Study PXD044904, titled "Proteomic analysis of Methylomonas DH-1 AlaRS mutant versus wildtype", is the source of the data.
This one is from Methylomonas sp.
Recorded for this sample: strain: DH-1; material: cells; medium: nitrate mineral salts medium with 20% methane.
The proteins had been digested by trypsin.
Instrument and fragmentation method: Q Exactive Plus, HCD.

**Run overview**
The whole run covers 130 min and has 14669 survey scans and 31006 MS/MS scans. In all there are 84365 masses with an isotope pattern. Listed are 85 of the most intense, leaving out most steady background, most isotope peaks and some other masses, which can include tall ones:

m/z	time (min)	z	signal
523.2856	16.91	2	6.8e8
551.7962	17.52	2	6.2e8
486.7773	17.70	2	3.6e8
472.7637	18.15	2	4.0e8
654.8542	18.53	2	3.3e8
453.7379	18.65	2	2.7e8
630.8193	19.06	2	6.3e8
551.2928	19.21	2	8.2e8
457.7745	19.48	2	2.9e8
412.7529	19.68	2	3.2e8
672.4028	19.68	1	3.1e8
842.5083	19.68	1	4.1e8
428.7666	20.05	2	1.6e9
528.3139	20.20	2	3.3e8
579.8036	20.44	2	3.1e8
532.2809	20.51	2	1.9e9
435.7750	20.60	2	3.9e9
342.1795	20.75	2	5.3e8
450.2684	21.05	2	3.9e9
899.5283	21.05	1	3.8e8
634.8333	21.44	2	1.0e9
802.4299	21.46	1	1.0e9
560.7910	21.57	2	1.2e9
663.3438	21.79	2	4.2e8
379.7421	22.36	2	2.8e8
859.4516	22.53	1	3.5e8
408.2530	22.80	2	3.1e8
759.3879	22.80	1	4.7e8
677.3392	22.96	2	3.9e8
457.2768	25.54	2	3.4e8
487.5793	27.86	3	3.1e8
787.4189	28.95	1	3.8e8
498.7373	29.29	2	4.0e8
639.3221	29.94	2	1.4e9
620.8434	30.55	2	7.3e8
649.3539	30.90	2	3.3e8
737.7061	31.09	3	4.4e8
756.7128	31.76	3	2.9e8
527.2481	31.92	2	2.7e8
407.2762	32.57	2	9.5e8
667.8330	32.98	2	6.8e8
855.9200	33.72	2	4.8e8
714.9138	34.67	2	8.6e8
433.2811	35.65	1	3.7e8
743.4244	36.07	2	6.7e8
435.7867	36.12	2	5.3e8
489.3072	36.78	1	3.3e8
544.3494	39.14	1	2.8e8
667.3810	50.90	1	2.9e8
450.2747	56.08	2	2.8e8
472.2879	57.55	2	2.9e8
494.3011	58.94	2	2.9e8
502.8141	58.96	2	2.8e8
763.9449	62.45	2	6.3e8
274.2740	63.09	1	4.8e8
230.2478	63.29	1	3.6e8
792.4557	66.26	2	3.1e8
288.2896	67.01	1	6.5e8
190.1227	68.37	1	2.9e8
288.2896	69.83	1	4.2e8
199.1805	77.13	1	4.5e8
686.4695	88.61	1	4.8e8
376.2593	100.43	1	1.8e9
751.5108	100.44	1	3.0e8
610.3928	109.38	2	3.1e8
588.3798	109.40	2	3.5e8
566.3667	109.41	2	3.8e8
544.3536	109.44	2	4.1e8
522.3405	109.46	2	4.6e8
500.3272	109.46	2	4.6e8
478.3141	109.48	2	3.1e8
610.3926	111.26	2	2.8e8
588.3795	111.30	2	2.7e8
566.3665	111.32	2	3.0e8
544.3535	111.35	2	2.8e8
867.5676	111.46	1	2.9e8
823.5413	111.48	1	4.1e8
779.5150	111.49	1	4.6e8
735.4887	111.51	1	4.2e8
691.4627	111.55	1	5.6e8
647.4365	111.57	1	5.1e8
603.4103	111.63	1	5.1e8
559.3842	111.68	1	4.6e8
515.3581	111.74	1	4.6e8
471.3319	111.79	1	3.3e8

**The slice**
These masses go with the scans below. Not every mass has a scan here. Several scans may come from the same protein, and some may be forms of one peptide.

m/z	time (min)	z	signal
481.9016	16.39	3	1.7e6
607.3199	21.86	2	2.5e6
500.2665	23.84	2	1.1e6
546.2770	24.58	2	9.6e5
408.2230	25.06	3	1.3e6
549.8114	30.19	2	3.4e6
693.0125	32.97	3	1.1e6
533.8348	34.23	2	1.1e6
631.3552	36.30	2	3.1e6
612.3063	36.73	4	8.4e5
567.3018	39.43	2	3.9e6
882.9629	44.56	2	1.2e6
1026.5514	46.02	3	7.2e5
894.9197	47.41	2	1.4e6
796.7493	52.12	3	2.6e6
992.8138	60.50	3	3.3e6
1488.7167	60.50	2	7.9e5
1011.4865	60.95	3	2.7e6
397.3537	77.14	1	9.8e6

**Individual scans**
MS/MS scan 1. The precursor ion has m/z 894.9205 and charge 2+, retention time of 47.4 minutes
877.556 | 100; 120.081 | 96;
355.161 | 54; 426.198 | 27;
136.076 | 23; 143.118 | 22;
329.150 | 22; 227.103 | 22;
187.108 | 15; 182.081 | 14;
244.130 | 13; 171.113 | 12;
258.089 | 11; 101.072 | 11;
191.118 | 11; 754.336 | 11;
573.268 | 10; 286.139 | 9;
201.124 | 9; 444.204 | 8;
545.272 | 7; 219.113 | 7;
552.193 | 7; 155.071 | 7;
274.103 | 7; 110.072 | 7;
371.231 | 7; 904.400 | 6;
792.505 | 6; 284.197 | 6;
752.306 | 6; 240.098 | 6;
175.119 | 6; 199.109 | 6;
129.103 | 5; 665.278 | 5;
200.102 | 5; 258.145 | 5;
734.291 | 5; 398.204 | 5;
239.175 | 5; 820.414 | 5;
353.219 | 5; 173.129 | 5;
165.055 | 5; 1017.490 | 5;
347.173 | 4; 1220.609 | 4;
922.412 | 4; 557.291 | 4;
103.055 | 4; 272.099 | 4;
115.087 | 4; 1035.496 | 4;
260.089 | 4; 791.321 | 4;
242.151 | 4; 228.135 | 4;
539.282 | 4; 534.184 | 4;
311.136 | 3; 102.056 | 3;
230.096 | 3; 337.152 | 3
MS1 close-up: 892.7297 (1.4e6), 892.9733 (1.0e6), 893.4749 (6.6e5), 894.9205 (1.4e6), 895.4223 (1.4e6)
Possible sequences:
  GIISGEYDSLPEQAFY (0.99)
Peak identities: y1 = 182.08, y2 = 329.15, y6 = 754.34, b2 = 171.11, b3 = 284.20, b4 = 371.23, b6 = 557.29, b9 = 922.41, b10 = 1035.50, y2-18 = 311.14, b4-18 = 353.22, b6-18 = 539.28, b9-18 = 904.40, b10-18 = 1017.49, a2 = 143.12, ISG internal = 258.15, SGE internal = 274.10, PEQ-18 internal = 337.15, QAF internal = 347.17, PEQ internal = 355.16, PEQA internal = 426.20, PEQAF internal = 573.27, Q immonium = 101.07, E immonium = 102.06, F immonium = 120.08, Y immonium = 136.08

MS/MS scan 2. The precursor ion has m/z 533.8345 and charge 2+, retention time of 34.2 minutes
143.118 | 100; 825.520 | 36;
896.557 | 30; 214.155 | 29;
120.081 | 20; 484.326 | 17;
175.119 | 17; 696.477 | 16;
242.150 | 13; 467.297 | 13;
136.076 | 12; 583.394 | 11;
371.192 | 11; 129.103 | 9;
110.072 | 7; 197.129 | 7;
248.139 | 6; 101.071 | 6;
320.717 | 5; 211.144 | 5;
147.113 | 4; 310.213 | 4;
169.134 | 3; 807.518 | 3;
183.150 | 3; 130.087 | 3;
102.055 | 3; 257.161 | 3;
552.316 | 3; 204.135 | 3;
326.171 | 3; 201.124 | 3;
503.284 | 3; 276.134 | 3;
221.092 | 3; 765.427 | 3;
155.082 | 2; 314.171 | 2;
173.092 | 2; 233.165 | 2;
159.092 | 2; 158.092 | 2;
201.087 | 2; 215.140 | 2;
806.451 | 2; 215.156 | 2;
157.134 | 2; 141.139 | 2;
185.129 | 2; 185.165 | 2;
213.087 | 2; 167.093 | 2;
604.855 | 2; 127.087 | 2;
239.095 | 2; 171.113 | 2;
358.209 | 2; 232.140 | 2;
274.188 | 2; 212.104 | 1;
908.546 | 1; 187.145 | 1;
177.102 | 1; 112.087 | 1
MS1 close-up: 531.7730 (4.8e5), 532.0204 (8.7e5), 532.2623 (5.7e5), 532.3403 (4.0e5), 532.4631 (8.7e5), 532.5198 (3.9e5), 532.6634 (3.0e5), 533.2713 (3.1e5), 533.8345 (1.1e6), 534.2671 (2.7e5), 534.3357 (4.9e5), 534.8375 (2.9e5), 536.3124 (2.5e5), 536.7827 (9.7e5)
Possible sequences:
  AEAVLVPLVR (0.90)
Peak identities: y1 = 175.12, y2 = 274.19, y4 = 484.33, y5 = 583.39, y6 = 696.48, b2 = 201.09, b4 = 371.19, y1-17 = 158.09, y2-17 = 257.16, y4-17 = 467.30, a2 = 173.09, LVP internal = 310.21, E immonium = 102.06, R-17 immonium = 112.09

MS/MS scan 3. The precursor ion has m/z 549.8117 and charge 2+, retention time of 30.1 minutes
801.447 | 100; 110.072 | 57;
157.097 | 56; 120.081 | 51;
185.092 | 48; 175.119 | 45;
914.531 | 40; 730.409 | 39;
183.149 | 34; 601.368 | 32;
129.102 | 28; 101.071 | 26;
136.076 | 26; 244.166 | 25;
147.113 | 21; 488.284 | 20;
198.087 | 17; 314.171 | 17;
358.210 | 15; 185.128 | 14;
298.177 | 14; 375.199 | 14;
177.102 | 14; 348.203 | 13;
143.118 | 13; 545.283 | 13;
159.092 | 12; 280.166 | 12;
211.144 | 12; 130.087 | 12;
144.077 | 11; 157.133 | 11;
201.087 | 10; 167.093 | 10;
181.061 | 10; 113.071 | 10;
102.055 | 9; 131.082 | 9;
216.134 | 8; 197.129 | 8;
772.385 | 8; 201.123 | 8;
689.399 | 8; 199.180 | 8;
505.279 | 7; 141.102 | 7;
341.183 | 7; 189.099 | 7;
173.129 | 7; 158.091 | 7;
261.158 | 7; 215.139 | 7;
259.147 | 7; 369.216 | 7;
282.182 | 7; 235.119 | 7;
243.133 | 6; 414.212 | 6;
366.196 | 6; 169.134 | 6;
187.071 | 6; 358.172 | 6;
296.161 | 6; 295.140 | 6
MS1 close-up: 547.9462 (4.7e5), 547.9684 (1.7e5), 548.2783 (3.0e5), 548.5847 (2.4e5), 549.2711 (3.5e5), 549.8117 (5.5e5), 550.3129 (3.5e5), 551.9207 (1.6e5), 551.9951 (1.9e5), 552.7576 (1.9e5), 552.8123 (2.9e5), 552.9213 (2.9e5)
Possible sequences:
  SPIAELIAER (0.99)
Peak identities: y1 = 175.12, y3 = 375.20, y4 = 488.28, y5 = 601.37, y6 = 730.41, y7 = 801.45, y8 = 914.53, b2 = 185.09, b3 = 298.18, b4 = 369.22, y1-17 = 158.09, y3-17 = 358.17, b3-18 = 280.17, a2 = 157.10, PIA internal = 282.18, IAE-18 internal = 296.16, IAE internal = 314.17, E immonium = 102.06

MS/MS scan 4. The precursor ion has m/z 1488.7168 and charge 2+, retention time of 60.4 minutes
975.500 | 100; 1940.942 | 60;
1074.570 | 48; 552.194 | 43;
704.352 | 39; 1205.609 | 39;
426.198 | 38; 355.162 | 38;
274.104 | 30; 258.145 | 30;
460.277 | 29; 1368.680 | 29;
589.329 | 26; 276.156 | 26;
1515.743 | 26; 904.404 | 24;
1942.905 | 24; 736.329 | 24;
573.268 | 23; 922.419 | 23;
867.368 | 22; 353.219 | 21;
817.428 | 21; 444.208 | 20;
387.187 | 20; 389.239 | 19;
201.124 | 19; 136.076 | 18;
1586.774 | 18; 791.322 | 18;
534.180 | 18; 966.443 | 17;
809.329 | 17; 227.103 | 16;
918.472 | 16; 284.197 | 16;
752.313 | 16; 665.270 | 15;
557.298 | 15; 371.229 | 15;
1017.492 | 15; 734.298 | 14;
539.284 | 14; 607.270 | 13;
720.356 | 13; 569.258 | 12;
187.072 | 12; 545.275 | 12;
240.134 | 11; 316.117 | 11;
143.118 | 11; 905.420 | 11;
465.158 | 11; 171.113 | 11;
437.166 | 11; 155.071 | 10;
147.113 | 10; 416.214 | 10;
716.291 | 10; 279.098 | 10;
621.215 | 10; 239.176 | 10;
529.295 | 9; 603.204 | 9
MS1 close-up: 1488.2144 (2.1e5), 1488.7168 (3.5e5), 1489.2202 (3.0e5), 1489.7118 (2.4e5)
Possible sequences:
  GIISGEYDSLPEQAFYMVGTIDEAIEK via the M+1 peak (0.99)
Peak identities: y1 = 147.11, y2 = 276.16, y3 = 389.24, y4 = 460.28, y5 = 589.33, y6 = 704.35, y7 = 817.43, y8 = 918.47, y9 = 975.50, y10 = 1074.57, y11 = 1205.61, y12 = 1368.68, y13 = 1515.74, y14 = 1586.77, y17 = 1940.94, b2 = 171.11, b3 = 284.20, b4 = 371.23, b6 = 557.30, b7 = 720.36, b9 = 922.42, y2-18 = 258.15, b4-18 = 353.22, b6-18 = 539.28, b9-18 = 904.40, b10-18 = 1017.49, a2 = 143.12, a6 = 529.30, GE internal = 187.07, IS internal = 201.12, PE internal = 227.10, SGE internal = 274.10, YD internal = 279.10, PEQ internal = 355.16, ISGE internal = 387.19, PEQA internal = 426.20, SGEY internal = 437.17, GEYD internal = 465.16, PEQAF internal = 573.27, PEQAFY internal = 736.33, Y immonium = 136.08

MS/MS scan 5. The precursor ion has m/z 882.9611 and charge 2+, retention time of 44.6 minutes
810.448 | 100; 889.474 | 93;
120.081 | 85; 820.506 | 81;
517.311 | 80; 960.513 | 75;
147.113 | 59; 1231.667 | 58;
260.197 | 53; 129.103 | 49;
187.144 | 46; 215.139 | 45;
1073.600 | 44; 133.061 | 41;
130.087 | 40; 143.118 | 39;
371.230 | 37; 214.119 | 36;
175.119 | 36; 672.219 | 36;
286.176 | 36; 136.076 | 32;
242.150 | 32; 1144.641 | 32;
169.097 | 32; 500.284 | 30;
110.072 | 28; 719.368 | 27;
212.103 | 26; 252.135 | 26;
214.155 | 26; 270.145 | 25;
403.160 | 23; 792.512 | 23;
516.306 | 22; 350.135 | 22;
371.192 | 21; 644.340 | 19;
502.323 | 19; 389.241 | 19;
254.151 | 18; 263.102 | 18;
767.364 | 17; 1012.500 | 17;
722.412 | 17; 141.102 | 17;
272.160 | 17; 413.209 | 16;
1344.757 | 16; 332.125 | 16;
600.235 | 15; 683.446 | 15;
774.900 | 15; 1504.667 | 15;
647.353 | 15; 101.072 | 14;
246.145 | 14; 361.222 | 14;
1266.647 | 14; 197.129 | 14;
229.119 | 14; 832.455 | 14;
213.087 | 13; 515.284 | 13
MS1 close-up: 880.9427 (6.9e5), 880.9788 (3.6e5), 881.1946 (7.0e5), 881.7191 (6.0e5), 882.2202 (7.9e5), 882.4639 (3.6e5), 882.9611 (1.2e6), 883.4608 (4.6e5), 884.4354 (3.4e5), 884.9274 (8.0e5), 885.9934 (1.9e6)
Possible sequences:
  FDSALSALAGLSDGVSVR (0.99)
Peak identities: y1 = 175.12, y3 = 361.22, y5 = 517.31, y7 = 719.37, y8 = 832.46, y9 = 889.47, y10 = 960.51, y11 = 1073.60, y12 = 1144.64, y13 = 1231.67, y14 = 1344.76, b2 = 263.10, b3 = 350.14, y5-17 = 500.28, b3-18 = 332.13, b4-18 = 403.16, LAG internal = 242.15, SAL-18 internal = 254.15, SAL internal = 272.16, VSV internal = 286.18, F immonium = 120.08

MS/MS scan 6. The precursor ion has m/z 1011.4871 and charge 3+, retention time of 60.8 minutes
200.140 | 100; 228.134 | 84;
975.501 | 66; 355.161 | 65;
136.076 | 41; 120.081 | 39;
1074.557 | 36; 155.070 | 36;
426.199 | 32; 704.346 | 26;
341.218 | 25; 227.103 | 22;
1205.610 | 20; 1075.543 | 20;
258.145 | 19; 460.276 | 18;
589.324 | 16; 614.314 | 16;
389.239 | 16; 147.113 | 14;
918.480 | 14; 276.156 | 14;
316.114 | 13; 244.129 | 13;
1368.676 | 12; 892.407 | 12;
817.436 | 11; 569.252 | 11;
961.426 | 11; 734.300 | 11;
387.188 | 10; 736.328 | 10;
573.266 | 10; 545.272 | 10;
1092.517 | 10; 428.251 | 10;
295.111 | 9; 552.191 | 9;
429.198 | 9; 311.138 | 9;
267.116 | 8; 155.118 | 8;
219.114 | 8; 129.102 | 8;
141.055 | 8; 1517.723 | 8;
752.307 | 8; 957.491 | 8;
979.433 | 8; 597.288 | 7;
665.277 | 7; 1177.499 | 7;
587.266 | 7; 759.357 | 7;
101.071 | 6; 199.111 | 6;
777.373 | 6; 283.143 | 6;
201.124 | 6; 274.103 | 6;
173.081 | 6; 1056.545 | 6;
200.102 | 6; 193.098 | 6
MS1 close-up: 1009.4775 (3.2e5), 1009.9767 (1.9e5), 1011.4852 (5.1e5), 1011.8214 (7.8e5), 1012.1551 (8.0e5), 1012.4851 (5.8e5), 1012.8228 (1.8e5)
Possible sequences:
  (cam)-GIISGEYDSLPEQAFYMVGTIDEAIEK (0.70)
Peak identities: y1 = 147.11, y2 = 276.16, y3 = 389.24, y4 = 460.28, y5 = 589.32, y6 = 704.35, y7 = 817.44, y8 = 918.48, y9 = 975.50, y11 = 1205.61, y12 = 1368.68, b2 = 228.13, b3 = 341.22, b4 = 428.25, b6 = 614.31, b7 = 777.37, b8 = 892.41, b9 = 979.43, b10 = 1092.52, b14 = 1517.72, y1-18 = 129.10, y2-18 = 258.15, y9-18 = 957.49, b9-18 = 961.43, a2 = 200.14, QA internal = 200.10, IS internal = 201.12, AF internal = 219.11, PE internal = 227.10, YM-28 internal = 267.12, SGE internal = 274.10, FY-28 internal = 283.14, YM internal = 295.11, FY internal = 311.14, DEA internal = 316.11, PEQ internal = 355.16, ISGE internal = 387.19, PEQA internal = 426.20, IDEA internal = 429.20, PEQAF internal = 573.27, PEQAFY internal = 736.33, Q immonium = 101.07, F immonium = 120.08, Y immonium = 136.08

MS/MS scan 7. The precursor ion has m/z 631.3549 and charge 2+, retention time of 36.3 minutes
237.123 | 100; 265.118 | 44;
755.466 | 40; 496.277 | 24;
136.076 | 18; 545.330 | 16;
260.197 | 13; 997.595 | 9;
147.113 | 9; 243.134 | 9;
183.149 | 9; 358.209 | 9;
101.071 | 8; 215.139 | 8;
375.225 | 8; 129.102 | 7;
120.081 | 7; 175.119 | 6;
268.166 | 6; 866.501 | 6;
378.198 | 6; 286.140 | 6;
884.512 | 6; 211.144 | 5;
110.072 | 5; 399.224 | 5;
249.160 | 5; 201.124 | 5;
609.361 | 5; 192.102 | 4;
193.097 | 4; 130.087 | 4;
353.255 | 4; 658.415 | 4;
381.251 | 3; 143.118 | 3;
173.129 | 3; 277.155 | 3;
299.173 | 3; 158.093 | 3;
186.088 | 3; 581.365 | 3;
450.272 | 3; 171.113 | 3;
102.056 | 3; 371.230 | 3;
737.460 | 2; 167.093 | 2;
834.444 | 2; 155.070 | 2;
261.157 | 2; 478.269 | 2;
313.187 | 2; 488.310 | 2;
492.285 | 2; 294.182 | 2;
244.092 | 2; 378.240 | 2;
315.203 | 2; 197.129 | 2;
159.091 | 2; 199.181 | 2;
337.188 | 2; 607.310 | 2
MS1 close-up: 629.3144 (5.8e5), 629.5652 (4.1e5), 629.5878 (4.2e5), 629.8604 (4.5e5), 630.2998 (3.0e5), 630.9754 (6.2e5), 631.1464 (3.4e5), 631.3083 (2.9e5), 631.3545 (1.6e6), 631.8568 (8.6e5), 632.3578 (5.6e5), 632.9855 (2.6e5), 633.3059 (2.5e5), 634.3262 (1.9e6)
Possible sequences:
  TYLEPIGLDIK (0.99)
Peak identities: y1 = 147.11, y2 = 260.20, y3 = 375.23, y4 = 488.31, y5 = 545.33, y6 = 658.42, y7 = 755.47, y7^2+ = 378.24, y8 = 884.51, y9 = 997.60, b2 = 265.12, b3 = 378.20, y1-18 = 129.10, y1-17 = 130.09, y7-18 = 737.46, y8-18 = 866.50, a2 = 237.12, IG-28 internal = 143.12, IG internal = 171.11, PI-28 internal = 183.15, PI internal = 211.14, LE-28 internal = 215.14, LE internal = 243.13, YL-28 internal = 249.16, PIG internal = 268.17, YL internal = 277.16, GLD internal = 286.14, PIGL internal = 381.25, IGLD internal = 399.22, PIGLD internal = 496.28, PIGLDI internal = 609.36, E immonium = 102.06, Y immonium = 136.08

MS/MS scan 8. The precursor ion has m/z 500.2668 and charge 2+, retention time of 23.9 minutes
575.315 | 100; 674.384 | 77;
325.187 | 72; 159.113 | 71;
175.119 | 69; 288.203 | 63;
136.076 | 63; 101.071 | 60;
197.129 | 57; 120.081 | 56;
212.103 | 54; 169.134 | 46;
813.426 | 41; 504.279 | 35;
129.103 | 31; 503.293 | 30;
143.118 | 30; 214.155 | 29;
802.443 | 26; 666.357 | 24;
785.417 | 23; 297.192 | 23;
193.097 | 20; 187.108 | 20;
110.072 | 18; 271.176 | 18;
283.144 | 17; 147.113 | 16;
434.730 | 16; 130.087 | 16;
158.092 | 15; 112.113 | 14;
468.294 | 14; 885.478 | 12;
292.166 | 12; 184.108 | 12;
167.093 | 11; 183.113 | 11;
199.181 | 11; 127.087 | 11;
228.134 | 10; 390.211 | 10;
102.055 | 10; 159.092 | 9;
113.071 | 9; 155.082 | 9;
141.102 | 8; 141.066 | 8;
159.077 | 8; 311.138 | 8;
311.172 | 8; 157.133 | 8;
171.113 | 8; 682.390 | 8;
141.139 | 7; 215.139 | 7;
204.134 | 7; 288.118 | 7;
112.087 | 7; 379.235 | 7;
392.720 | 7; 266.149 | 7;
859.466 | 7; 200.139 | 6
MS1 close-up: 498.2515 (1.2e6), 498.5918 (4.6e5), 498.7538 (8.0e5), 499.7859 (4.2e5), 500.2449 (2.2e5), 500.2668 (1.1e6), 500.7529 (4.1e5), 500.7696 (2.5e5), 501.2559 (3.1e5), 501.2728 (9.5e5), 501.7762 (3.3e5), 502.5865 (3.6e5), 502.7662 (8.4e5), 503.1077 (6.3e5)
Possible sequences:
  SVFYLQSR (0.99)
Peak identities: y1 = 175.12, y3 = 390.21, y4 = 503.29, y5 = 666.36, y6 = 813.43, b2 = 187.11, y1-17 = 158.09, a2 = 159.11, Q immonium = 101.07, R-17 immonium = 112.09, F immonium = 120.08, Y immonium = 136.08

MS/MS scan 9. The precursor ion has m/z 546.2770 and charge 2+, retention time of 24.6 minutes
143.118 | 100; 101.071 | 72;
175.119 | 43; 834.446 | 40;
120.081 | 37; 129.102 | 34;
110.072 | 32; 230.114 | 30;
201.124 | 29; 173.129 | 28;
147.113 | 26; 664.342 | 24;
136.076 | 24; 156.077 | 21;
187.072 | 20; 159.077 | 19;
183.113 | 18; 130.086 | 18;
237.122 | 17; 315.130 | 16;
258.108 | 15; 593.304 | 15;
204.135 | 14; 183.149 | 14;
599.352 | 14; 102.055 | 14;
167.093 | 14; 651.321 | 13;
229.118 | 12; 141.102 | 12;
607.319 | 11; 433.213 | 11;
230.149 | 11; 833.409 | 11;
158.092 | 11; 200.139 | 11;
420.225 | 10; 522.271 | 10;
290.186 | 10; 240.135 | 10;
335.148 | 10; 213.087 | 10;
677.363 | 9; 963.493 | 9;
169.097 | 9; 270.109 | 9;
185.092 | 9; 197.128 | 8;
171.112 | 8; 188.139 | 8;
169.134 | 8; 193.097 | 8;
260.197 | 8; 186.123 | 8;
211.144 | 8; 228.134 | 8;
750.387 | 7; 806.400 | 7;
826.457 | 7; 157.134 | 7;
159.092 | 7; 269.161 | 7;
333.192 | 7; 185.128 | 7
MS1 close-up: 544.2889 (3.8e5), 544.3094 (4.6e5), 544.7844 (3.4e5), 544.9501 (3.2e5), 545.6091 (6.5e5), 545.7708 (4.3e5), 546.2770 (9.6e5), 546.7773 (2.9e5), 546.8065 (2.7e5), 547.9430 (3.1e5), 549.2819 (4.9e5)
Possible sequences:
  (cam)-AEGLAAFAER (0.80)
Peak identities: y1 = 175.12, y4 = 522.27, y5 = 593.30, y6 = 664.34, y8 = 834.45, y9 = 963.49, b2 = 258.11, b3 = 315.13, y1-17 = 158.09, a1 = 101.07, a2 = 230.11, E immonium = 102.06, F immonium = 120.08

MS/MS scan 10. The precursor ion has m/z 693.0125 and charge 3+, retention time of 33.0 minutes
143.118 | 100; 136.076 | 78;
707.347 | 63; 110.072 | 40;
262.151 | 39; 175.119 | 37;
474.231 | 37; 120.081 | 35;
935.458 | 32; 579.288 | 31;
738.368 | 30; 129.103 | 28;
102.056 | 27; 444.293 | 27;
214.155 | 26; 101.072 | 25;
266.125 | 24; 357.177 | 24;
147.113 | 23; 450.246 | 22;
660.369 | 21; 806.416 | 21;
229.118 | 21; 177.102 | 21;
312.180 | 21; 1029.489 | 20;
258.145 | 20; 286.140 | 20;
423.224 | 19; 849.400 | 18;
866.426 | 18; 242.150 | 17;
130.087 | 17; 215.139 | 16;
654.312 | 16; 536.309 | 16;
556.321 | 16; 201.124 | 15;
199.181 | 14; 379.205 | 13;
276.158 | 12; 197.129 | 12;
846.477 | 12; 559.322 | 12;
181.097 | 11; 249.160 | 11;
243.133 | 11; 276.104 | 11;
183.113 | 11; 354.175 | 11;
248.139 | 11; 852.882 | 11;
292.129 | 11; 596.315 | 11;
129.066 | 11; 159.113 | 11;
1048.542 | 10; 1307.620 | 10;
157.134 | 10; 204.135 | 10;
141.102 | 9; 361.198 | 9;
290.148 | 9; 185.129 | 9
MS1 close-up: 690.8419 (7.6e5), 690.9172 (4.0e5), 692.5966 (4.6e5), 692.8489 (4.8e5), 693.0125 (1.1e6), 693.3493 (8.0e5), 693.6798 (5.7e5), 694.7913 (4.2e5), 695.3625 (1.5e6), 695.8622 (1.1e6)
Possible sequences:
  HQLAEQVELYQSDLFEK (0.99)
Peak identities: y1 = 147.11, y2 = 276.16, y3 = 423.22, y4 = 536.31, y6 = 738.37, y7 = 866.43, y8 = 1029.49, b2 = 266.13, b3 = 379.21, b4 = 450.25, b5 = 579.29, b5^2+ = 290.15, b6 = 707.35, b6^2+ = 354.18, b7 = 806.42, b8 = 935.46, b9 = 1048.54, y1-18 = 129.10, y1-17 = 130.09, y2-18 = 258.15, y7-17 = 849.40, b3-18 = 361.20, LA-28 internal = 157.13, LA internal = 185.13, VE-28 internal = 201.12, QL-28 internal = 214.16, EL-28 internal = 215.14, VE internal = 229.12, QL internal = 242.15, EL internal = 243.13, YQ internal = 292.13, EQV internal = 357.18, Q immonium = 101.07, E immonium = 102.06, H immonium = 110.07, F immonium = 120.08, Y immonium = 136.08

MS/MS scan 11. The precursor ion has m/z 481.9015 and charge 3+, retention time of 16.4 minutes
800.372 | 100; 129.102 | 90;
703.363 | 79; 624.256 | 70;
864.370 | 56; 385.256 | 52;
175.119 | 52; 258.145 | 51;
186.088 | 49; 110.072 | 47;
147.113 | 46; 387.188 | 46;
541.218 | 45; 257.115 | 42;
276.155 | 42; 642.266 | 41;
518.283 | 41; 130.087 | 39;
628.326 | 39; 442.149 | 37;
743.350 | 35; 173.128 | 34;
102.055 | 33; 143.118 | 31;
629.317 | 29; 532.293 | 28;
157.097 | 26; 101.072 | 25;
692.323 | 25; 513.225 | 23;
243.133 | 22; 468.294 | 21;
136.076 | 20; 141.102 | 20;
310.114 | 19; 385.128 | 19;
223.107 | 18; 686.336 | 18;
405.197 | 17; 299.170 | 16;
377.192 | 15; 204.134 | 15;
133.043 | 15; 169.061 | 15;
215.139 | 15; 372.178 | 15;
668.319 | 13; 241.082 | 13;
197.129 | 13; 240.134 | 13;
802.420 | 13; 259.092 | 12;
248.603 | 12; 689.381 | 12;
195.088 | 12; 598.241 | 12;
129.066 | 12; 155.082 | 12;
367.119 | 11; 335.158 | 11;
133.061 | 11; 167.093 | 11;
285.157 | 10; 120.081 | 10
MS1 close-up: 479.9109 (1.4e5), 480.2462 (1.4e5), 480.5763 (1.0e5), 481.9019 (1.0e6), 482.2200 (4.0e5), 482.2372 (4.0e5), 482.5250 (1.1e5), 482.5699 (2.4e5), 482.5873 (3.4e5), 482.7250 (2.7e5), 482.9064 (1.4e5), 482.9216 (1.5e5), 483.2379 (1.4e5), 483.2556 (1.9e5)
Possible sequences:
  C(cam)SHGVTVGQLEEK (0.99)
Peak identities: y1 = 147.11, y2 = 276.16, y3 = 405.20, y4 = 518.28, y6 = 703.36, b3 = 385.13, b4 = 442.15, b5 = 541.22, b6 = 642.27, y1-18 = 129.10, y1-17 = 130.09, y2-18 = 258.15, y3-18 = 387.19, y5-18 = 628.33, y5-17 = 629.32, y6-17 = 686.34, b3-18 = 367.12, b6-18 = 624.26, a1 = 133.04, a5 = 513.23, GV internal = 157.10, HG-28 internal = 167.09, GQ internal = 186.09, HG internal = 195.09, LE-28 internal = 215.14, EE-18 internal = 241.08, LE internal = 243.13, EE internal = 259.09, VGQ internal = 285.16, GQL internal = 299.17, LEE internal = 372.18, Q immonium = 101.07, E immonium = 102.06, H immonium = 110.07

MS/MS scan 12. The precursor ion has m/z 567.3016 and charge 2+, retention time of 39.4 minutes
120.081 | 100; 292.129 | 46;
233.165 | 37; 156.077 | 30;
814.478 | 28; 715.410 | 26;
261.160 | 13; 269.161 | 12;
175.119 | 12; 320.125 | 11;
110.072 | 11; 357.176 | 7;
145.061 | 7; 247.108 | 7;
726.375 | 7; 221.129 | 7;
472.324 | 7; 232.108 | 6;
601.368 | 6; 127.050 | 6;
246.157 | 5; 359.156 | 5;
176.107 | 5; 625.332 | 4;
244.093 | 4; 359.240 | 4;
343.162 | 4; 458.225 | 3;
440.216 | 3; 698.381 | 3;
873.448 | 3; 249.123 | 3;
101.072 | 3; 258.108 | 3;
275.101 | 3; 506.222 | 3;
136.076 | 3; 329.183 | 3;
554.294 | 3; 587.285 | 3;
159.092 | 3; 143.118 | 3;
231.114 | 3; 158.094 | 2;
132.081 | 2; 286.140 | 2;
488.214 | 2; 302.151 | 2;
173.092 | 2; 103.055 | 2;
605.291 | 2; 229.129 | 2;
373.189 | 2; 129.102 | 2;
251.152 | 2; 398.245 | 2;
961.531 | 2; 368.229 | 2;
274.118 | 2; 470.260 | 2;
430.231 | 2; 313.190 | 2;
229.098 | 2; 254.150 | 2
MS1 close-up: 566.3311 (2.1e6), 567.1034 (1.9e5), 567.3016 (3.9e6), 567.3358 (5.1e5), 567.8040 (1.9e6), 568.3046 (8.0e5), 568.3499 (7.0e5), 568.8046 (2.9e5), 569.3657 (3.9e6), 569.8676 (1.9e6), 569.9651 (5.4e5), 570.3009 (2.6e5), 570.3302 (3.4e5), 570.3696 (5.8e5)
Possible sequences:
  (cam)-DFVNELIAR (0.65)
  D(cam)FVNELIAR (0.05)
The peaks do not settle the modification site.
Peak identities, assuming the first: y1 = 175.12, y2 = 246.16, y3 = 359.24, y4 = 472.32, y5 = 601.37, y6 = 715.41, y7 = 814.48, b2 = 320.13, y1-17 = 158.09, y2-17 = 229.13, y6-17 = 698.38, a1 = 145.06, a2 = 292.13, NE internal = 244.09, VNE internal = 343.16, NEL internal = 357.18, NELI internal = 470.26, F immonium = 120.08

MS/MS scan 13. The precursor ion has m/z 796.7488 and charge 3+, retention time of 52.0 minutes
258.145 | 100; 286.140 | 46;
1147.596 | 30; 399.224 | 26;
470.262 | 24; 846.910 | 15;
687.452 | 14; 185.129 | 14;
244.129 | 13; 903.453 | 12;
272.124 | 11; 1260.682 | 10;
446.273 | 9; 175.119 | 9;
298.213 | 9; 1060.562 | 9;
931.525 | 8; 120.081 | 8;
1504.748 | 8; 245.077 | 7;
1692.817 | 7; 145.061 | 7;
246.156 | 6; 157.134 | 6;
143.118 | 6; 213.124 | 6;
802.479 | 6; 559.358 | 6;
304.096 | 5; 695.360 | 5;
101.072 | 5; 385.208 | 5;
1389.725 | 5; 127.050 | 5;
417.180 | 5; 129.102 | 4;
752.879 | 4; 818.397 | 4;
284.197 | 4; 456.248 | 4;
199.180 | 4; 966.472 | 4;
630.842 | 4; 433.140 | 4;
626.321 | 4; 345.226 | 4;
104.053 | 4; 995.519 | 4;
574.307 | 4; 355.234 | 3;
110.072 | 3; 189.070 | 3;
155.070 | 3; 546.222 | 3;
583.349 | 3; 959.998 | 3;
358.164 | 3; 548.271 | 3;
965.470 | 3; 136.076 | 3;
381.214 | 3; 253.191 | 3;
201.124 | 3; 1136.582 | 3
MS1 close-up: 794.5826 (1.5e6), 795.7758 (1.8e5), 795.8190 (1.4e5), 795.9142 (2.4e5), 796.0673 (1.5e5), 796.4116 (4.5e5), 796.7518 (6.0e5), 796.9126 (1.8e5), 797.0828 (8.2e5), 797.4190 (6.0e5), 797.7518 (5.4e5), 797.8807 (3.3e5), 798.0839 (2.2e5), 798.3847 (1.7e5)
Possible sequences:
  (cam)-DIIAILGMDELSEEDKLTVAR (0.65)
  D(cam)IIAILGMDELSEEDKLTVAR (0.05)
The peaks do not settle the modification site.
Peak identities, assuming the first: y1 = 175.12, y2 = 246.16, y3 = 345.23, y4 = 446.27, y5 = 559.36, y6 = 687.45, y7 = 802.48, y8 = 931.53, y9 = 1060.56, y10 = 1147.60, y10^2+ = 574.31, y11 = 1260.68, y11^2+ = 630.84, y12 = 1389.73, y12^2+ = 695.36, y13 = 1504.75, y13^2+ = 752.88, y14^2+ = 818.40, y15 = 1692.82, y15^2+ = 846.91, y16^2+ = 903.45, y17^2+ = 960.00, y18^2+ = 995.52, b2 = 286.14, b3 = 399.22, b4 = 470.26, b5 = 583.35, b3-18 = 381.21, a1 = 145.06, a2 = 258.15, IA-28 internal = 157.13, IA internal = 185.13, GM internal = 189.07, LS internal = 201.12, DK internal = 244.13, DE internal = 245.08, ILG internal = 284.20, IIA internal = 298.21, GMD internal = 304.10, AILG internal = 355.23, DEL internal = 358.16, LGMD internal = 417.18, GMDE internal = 433.14, M immonium = 104.05

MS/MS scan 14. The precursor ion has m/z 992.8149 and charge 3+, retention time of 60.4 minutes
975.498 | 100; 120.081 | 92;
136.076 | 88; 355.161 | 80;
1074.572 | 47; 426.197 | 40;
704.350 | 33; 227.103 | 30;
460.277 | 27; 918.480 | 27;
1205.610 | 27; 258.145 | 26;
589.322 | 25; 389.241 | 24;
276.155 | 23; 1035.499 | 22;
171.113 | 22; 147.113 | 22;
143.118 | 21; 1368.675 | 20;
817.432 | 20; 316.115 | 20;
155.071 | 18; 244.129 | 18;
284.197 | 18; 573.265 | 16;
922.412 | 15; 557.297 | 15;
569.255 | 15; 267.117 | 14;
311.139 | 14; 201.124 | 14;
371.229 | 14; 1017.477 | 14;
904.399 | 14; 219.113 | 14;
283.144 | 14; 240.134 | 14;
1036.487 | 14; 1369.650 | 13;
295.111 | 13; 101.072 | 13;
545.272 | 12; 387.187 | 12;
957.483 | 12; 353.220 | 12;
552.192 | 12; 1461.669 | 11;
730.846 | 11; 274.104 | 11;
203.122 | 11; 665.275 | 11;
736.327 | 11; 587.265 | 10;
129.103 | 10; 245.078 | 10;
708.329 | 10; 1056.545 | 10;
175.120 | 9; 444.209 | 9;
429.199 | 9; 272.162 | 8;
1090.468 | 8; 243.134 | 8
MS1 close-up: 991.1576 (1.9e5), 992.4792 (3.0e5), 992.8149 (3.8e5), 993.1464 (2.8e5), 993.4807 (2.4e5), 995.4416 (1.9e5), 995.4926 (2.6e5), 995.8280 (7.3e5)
Possible sequences:
  GIISGEYDSLPEQAFYMVGTIDEAIEK via the M+1 peak (0.99)
Peak identities: y1 = 147.11, y2 = 276.16, y3 = 389.24, y4 = 460.28, y5 = 589.32, y6 = 704.35, y7 = 817.43, y8 = 918.48, y9 = 975.50, y10 = 1074.57, y11 = 1205.61, y12 = 1368.68, b2 = 171.11, b3 = 284.20, b4 = 371.23, b6 = 557.30, b9 = 922.41, b10 = 1035.50, y1-18 = 129.10, y2-18 = 258.15, y9-18 = 957.48, b4-18 = 353.22, b9-18 = 904.40, a2 = 143.12, IS internal = 201.12, AF internal = 219.11, PE internal = 227.10, IE internal = 243.13, DE internal = 245.08, YM-28 internal = 267.12, GTI internal = 272.16, SGE internal = 274.10, FY-28 internal = 283.14, YM internal = 295.11, FY internal = 311.14, DEA internal = 316.12, PEQ internal = 355.16, ISGE internal = 387.19, PEQA internal = 426.20, IDEA internal = 429.20, PEQAF internal = 573.27, PEQAFY internal = 736.33, Q immonium = 101.07, F immonium = 120.08, Y immonium = 136.08

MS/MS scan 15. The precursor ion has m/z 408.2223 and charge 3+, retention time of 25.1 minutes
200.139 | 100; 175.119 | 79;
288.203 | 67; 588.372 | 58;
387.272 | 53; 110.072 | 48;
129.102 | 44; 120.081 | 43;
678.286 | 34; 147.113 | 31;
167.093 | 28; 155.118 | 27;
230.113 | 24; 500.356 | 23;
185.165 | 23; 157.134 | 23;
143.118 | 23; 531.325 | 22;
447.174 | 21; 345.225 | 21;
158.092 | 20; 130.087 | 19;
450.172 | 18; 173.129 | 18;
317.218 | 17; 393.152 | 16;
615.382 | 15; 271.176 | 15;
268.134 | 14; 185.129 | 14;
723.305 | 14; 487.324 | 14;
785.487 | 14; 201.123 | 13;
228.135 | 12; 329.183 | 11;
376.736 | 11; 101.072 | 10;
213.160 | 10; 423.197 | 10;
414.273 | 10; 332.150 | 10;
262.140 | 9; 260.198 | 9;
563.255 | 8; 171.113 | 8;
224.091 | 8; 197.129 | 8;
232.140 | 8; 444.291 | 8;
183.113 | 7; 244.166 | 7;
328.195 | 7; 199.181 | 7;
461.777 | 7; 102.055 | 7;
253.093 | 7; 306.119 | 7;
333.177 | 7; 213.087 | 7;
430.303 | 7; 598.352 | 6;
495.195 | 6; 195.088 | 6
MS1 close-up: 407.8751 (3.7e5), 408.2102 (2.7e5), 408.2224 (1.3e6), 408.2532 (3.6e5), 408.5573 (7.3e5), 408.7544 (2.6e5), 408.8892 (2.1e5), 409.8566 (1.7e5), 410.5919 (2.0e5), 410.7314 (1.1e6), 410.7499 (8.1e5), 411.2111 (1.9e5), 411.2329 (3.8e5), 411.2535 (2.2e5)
Possible sequences:
  (cam)-GGEHGLDLVLR (0.70)
Peak identities: y1 = 175.12, y2 = 288.20, y3 = 387.27, y4 = 500.36, y5 = 615.38, y7 = 785.49, y8^2+ = 461.78, b5 = 495.20, b7 = 723.31, y1-17 = 158.09, y2-17 = 271.18, y5-17 = 598.35, HGLD internal = 423.20, E immonium = 102.06, H immonium = 110.07

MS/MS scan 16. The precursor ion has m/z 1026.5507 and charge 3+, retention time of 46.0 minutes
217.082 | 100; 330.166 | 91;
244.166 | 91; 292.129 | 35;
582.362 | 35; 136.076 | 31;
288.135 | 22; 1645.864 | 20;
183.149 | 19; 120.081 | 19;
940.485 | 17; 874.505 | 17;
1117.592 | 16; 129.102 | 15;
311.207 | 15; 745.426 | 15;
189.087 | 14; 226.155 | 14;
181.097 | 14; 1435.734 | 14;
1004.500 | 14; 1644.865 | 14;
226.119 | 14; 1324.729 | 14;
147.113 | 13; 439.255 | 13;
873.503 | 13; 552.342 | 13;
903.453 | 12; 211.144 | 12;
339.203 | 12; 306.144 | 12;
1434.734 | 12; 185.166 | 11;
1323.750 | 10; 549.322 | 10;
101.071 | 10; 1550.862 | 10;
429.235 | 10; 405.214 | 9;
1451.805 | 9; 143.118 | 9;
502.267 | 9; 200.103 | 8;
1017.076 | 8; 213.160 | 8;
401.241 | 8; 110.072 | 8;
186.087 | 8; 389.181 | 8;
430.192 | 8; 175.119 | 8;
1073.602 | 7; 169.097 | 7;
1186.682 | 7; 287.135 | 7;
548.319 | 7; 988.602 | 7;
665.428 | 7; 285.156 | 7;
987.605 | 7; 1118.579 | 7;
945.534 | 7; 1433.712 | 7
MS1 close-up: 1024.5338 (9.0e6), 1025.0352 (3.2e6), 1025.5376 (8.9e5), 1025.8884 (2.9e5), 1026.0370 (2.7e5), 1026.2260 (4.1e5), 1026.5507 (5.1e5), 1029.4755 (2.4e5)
Possible sequences:
  SELVGQTEAQ(deam)IQAAVVQHLQTVYPAGIPK via the M+1 peak (0.35)
  SELVGQ(deam)TEAQIQAAVVQHLQTVYPAGIPK via the M+1 peak (0.35)
  SELVGQTEAQIQAAVVQHLQTVYPAGIPK via the M+2 peak (0.10)
  SELVGQTEAQIQ(deam)AAVVQHLQTVYPAGIPK via the M+1 peak (0.05)
Deamidation and a 13C precursor both add about 1 Da.
Peak identities, assuming the first: y1 = 147.11, y2 = 244.17, y6 = 582.36, y7 = 745.43, y9 = 945.53, y10 = 1073.60, y11 = 1186.68, y12 = 1323.75, y13 = 1451.81, y14 = 1550.86, y19^2+ = 1017.08, b2 = 217.08, b3 = 330.17, b4 = 429.24, y1-18 = 129.10, y2-18 = 226.16, a2 = 189.09, a4 = 401.24, PA internal = 169.10, IP-28 internal = 183.15, LV-28 internal = 185.17, GQ internal = 186.09, QA internal = 200.10, IP internal = 211.14, LV internal = 213.16, PAG internal = 226.12, VGQ internal = 285.16, GQT internal = 287.14, PAGI internal = 339.20, YPAG internal = 389.18, QTEA internal = 430.19, Q immonium = 101.07, H immonium = 110.07, Y immonium = 136.08

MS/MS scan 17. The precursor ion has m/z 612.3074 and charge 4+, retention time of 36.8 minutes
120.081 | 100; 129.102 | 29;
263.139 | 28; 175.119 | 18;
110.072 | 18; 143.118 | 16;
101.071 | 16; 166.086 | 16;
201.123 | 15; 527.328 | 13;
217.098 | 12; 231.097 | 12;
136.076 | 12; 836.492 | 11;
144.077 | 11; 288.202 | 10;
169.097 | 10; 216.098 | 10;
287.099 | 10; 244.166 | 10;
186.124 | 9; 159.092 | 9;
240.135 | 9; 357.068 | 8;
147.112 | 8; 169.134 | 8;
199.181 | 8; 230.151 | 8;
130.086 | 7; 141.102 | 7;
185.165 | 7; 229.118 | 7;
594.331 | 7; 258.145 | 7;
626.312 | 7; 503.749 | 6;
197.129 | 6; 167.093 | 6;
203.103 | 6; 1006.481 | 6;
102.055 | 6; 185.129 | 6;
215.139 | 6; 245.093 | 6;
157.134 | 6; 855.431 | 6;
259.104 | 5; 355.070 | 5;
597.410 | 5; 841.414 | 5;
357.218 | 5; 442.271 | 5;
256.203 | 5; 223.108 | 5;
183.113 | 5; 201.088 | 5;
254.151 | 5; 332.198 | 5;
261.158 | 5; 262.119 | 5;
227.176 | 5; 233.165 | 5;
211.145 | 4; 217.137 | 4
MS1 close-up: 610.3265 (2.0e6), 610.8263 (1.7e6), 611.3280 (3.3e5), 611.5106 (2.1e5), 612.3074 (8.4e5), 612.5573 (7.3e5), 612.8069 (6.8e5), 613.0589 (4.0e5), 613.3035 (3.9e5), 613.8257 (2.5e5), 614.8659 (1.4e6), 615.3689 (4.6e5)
Possible sequences: unknown

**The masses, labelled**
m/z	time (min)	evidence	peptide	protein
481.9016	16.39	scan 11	C(cam)SHGVTVGQLEEK	Fe-S cluster assembly protein SufD (A0A291IKB3)
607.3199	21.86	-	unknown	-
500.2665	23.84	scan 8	SVFYLQSR	Fe-S cluster assembly protein SufD (A0A291IKB3)
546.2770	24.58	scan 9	(cam)-AEGLAAFAER (uncertain)	Fe-S cluster assembly protein SufD (A0A291IKB3), if the peptide is right
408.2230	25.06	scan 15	(cam)-GGEHGLDLVLR (uncertain)	prmB, if the peptide is right
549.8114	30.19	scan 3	SPIAELIAER	prmB
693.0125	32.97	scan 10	HQLAEQVELYQSDLFEK	prmB
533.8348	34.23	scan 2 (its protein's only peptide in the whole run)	AEAVLVPLVR	Uncharacterized protein (A0A177PFJ6) (rests on one peptide)
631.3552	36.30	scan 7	TYLEPIGLDIK	Uncharacterized protein (A0A177NQT4)
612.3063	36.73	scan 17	unknown	-
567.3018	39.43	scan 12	(cam)-DFVNELIAR (uncertain)	Uncharacterized protein (A0A177NQT4), if the peptide is right
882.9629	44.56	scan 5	FDSALSALAGLSDGVSVR	Fe-S cluster assembly protein SufD (A0A291IKB3)
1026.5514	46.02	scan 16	SELVGQTEAQ(deam)IQAAVVQHLQTVYPAGIPK via the M+1 peak (uncertain)	Uncharacterized protein (A0A177NQT4)
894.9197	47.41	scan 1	GIISGEYDSLPEQAFY	atpD
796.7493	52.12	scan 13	(cam)-DIIAILGMDELSEEDKLTVAR (uncertain)	atpD, if the peptide is right
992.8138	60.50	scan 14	GIISGEYDSLPEQAFYMVGTIDEAIEK via the M+1 peak	atpD
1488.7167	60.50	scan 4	GIISGEYDSLPEQAFYMVGTIDEAIEK via the M+1 peak	atpD
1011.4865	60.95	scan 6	(cam)-GIISGEYDSLPEQAFYMVGTIDEAIEK (uncertain)	atpD, if the peptide is right
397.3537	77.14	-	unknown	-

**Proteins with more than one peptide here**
- Scans 1, 4 and 14: 2 peptides of ATP synthase subunit beta (atpD, A0A291IDZ8, Methylomonas koyamae). These scans cover residues 427-453 of its 457 residues. Scans 6 and 13 may belong here too.
- Scans 3 and 10: 2 peptides of Ribosomal protein uL3 glutamine methyltransferase (prmB, A0A177N4A2, Methylomonas koyamae). These scans cover residues 114-123 and 179-195 of its 309 residues. Scan 15 may belong here too.
- Scans 5, 8 and 11: 3 peptides of Fe-S cluster assembly protein SufD (A1356_01850, A0A291IKB3, Methylomonas koyamae). These scans cover residues 98-115 and 369-389 of its 434 residues. Scan 9 may belong here too.
- Scans 7 and 16: 2 peptides of Uncharacterized protein (A1507_07520, A0A177NQT4, Methylomonas koyamae). These scans cover residues 22-32 and 159-187 of its 445 residues. Scan 12 may belong here too.